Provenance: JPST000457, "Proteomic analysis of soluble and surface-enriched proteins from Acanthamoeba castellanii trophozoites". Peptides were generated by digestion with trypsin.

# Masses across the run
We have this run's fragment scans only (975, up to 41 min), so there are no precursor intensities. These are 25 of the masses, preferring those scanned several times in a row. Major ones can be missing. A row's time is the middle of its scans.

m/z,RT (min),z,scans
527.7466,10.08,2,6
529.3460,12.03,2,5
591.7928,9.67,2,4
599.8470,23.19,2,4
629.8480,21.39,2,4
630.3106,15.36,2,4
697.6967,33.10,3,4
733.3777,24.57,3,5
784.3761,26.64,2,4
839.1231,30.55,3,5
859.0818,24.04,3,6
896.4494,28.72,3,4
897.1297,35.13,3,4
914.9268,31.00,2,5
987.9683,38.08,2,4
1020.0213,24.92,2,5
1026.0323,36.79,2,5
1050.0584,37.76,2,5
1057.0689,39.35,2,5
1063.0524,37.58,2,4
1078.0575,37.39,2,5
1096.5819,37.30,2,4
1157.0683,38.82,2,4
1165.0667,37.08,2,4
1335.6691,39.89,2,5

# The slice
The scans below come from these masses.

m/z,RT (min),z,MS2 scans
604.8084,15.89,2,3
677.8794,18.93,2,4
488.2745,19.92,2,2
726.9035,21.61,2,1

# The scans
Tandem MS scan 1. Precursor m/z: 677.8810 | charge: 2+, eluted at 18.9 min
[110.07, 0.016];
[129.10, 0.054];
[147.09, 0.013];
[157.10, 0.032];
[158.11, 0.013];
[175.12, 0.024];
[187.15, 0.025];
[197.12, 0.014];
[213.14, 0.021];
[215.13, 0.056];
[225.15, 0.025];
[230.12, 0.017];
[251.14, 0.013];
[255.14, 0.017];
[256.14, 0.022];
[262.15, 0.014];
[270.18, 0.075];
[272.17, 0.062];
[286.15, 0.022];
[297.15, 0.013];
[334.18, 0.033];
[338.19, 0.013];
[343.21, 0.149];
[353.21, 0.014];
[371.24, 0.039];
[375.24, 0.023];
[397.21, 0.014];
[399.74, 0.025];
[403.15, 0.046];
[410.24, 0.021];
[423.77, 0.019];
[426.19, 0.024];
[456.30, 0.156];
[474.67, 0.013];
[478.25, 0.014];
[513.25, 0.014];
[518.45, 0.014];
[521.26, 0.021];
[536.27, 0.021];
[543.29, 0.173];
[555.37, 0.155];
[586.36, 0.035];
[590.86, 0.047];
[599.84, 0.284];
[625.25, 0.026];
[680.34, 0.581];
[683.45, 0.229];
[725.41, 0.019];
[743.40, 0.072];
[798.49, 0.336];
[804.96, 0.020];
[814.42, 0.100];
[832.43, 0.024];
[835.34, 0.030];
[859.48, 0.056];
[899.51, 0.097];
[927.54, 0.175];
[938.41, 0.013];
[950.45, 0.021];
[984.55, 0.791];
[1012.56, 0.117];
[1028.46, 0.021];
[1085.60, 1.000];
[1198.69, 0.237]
Candidate sequences:
1. GVITGEN[Deamidated]KVIAPR (prob. 99%)
Annotated peaks:
a2	129.10
b2	157.10
y2-NH3	255.14
b3	270.18
y2	272.17
y3	343.21
b4-H2O	353.21
y7++	399.74
int. TGEN[Deamidated]	403.15
b5-H2O	410.24
y4	456.30
y10++	543.29
y5	555.37
y11++	599.84
y6	683.45
y7	798.49
y8	927.54
y9	984.55
b10	1012.56
y10	1085.60
y11	1198.69

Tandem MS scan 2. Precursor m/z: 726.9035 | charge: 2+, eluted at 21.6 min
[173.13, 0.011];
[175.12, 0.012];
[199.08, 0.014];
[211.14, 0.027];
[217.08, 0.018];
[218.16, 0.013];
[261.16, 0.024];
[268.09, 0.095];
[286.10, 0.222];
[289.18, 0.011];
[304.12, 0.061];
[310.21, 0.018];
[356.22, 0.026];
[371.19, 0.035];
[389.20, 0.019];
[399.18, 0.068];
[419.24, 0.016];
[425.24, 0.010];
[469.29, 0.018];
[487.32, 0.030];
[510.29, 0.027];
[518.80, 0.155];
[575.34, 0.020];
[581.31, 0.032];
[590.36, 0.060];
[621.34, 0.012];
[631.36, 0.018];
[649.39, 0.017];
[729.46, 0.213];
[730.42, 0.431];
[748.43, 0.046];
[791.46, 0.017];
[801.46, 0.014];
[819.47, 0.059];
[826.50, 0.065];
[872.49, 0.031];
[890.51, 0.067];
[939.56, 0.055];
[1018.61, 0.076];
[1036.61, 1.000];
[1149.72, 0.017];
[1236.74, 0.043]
Candidate sequences:
1. DTSIPLVHTTVAAK (prob. 90%)
Annotated peaks:
int. IP	211.14
b2	217.08
b3-H2O	286.10
b3	304.12
int. PLV	310.21
b4-H2O	399.18
y10-NH3++	510.29
y10++	518.80
y6	590.36
y9	939.56
y10-H2O	1018.61
y10	1036.61
y11	1149.72
y12	1236.74

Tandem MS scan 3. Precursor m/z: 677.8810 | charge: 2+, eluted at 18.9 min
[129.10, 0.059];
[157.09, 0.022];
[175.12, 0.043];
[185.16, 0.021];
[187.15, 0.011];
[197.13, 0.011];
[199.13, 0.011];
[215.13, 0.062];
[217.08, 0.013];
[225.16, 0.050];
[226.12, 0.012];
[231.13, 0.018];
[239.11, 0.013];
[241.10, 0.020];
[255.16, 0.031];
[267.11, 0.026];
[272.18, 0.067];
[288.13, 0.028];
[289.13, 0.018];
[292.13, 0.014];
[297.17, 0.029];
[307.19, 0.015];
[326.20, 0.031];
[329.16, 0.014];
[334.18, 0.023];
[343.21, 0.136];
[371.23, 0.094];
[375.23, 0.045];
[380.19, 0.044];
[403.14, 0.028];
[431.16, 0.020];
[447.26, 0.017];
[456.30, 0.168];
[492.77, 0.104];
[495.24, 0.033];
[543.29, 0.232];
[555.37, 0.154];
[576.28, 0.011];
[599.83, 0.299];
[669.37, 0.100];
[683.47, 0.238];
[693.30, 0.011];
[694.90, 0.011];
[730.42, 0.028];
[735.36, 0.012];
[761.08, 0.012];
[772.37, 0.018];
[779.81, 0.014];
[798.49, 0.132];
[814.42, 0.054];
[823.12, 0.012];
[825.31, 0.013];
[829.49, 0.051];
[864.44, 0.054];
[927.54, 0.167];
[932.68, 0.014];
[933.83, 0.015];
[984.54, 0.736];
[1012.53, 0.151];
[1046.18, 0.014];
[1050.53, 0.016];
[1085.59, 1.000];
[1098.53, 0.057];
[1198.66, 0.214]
The same precursor as scan 1 and at about the same time. The peaks in common include scan 1's y4, y5, y7, y8, y9, y10, y10++ and y11++.
Candidate sequences:
1. GVITGEN[Deamidated]KVIAPR (prob. 95%)
Annotated peaks:
a2	129.10
y1	175.12
y3	343.21
b4	371.23
int. TGEN[Deamidated]	403.14
y4	456.30
y9++	492.77
y10++	543.29
y5	555.37
y11++	599.83
precursor-NH3++	669.37
y7	798.49
y8	927.54
y9	984.54
y10	1085.59
y11	1198.66

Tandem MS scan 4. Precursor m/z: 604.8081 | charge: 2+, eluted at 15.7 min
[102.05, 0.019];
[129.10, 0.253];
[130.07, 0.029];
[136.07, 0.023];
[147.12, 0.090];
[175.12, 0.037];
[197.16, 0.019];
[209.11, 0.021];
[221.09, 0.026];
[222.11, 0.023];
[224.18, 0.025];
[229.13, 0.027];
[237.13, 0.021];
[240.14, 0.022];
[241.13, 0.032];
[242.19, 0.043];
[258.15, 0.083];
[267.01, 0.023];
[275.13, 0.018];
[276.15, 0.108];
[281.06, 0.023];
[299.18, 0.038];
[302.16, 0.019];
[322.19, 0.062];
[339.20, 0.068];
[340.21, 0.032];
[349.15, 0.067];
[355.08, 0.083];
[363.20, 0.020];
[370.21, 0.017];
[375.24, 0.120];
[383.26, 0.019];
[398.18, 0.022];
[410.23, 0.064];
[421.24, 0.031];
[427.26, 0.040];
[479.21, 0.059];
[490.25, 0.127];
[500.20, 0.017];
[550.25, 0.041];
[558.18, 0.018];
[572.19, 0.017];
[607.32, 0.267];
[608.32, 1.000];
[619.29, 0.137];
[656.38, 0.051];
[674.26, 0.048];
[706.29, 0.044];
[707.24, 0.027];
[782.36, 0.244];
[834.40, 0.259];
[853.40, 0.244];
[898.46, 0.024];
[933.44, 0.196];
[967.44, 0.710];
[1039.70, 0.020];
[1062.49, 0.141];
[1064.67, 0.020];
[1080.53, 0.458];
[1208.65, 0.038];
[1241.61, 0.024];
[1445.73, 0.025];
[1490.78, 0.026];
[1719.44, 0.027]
Candidate sequences:
1. KLNAYEDVEK (prob. 99%)
Annotated peaks:
y1-H2O	129.10
b2	242.19
y2	276.15
b3-NH3	339.20
b4	427.26
y4	490.25
y5	619.29
y6	782.36
b7	834.40
y7	853.40
y8	967.44
y9	1080.53

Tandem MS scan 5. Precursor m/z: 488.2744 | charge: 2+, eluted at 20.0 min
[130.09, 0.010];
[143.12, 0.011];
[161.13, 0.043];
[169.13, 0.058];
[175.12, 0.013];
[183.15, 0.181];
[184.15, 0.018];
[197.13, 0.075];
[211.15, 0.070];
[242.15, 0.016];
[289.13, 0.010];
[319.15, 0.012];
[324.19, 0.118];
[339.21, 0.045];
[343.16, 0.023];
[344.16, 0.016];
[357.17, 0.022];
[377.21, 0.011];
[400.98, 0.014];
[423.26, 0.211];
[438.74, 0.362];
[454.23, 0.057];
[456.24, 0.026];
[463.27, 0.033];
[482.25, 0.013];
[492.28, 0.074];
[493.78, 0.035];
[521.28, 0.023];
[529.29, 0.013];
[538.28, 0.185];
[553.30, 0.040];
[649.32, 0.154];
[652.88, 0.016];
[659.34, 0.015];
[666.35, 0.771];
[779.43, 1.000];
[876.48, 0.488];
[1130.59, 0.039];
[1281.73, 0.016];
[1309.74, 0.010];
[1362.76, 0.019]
Candidate sequences: unidentified

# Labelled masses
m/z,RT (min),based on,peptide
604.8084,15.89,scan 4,KLNAYEDVEK
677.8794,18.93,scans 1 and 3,GVITGEN[Deamidated]KVIAPR
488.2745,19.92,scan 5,unknown
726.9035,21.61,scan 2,DTSIPLVHTTVAAK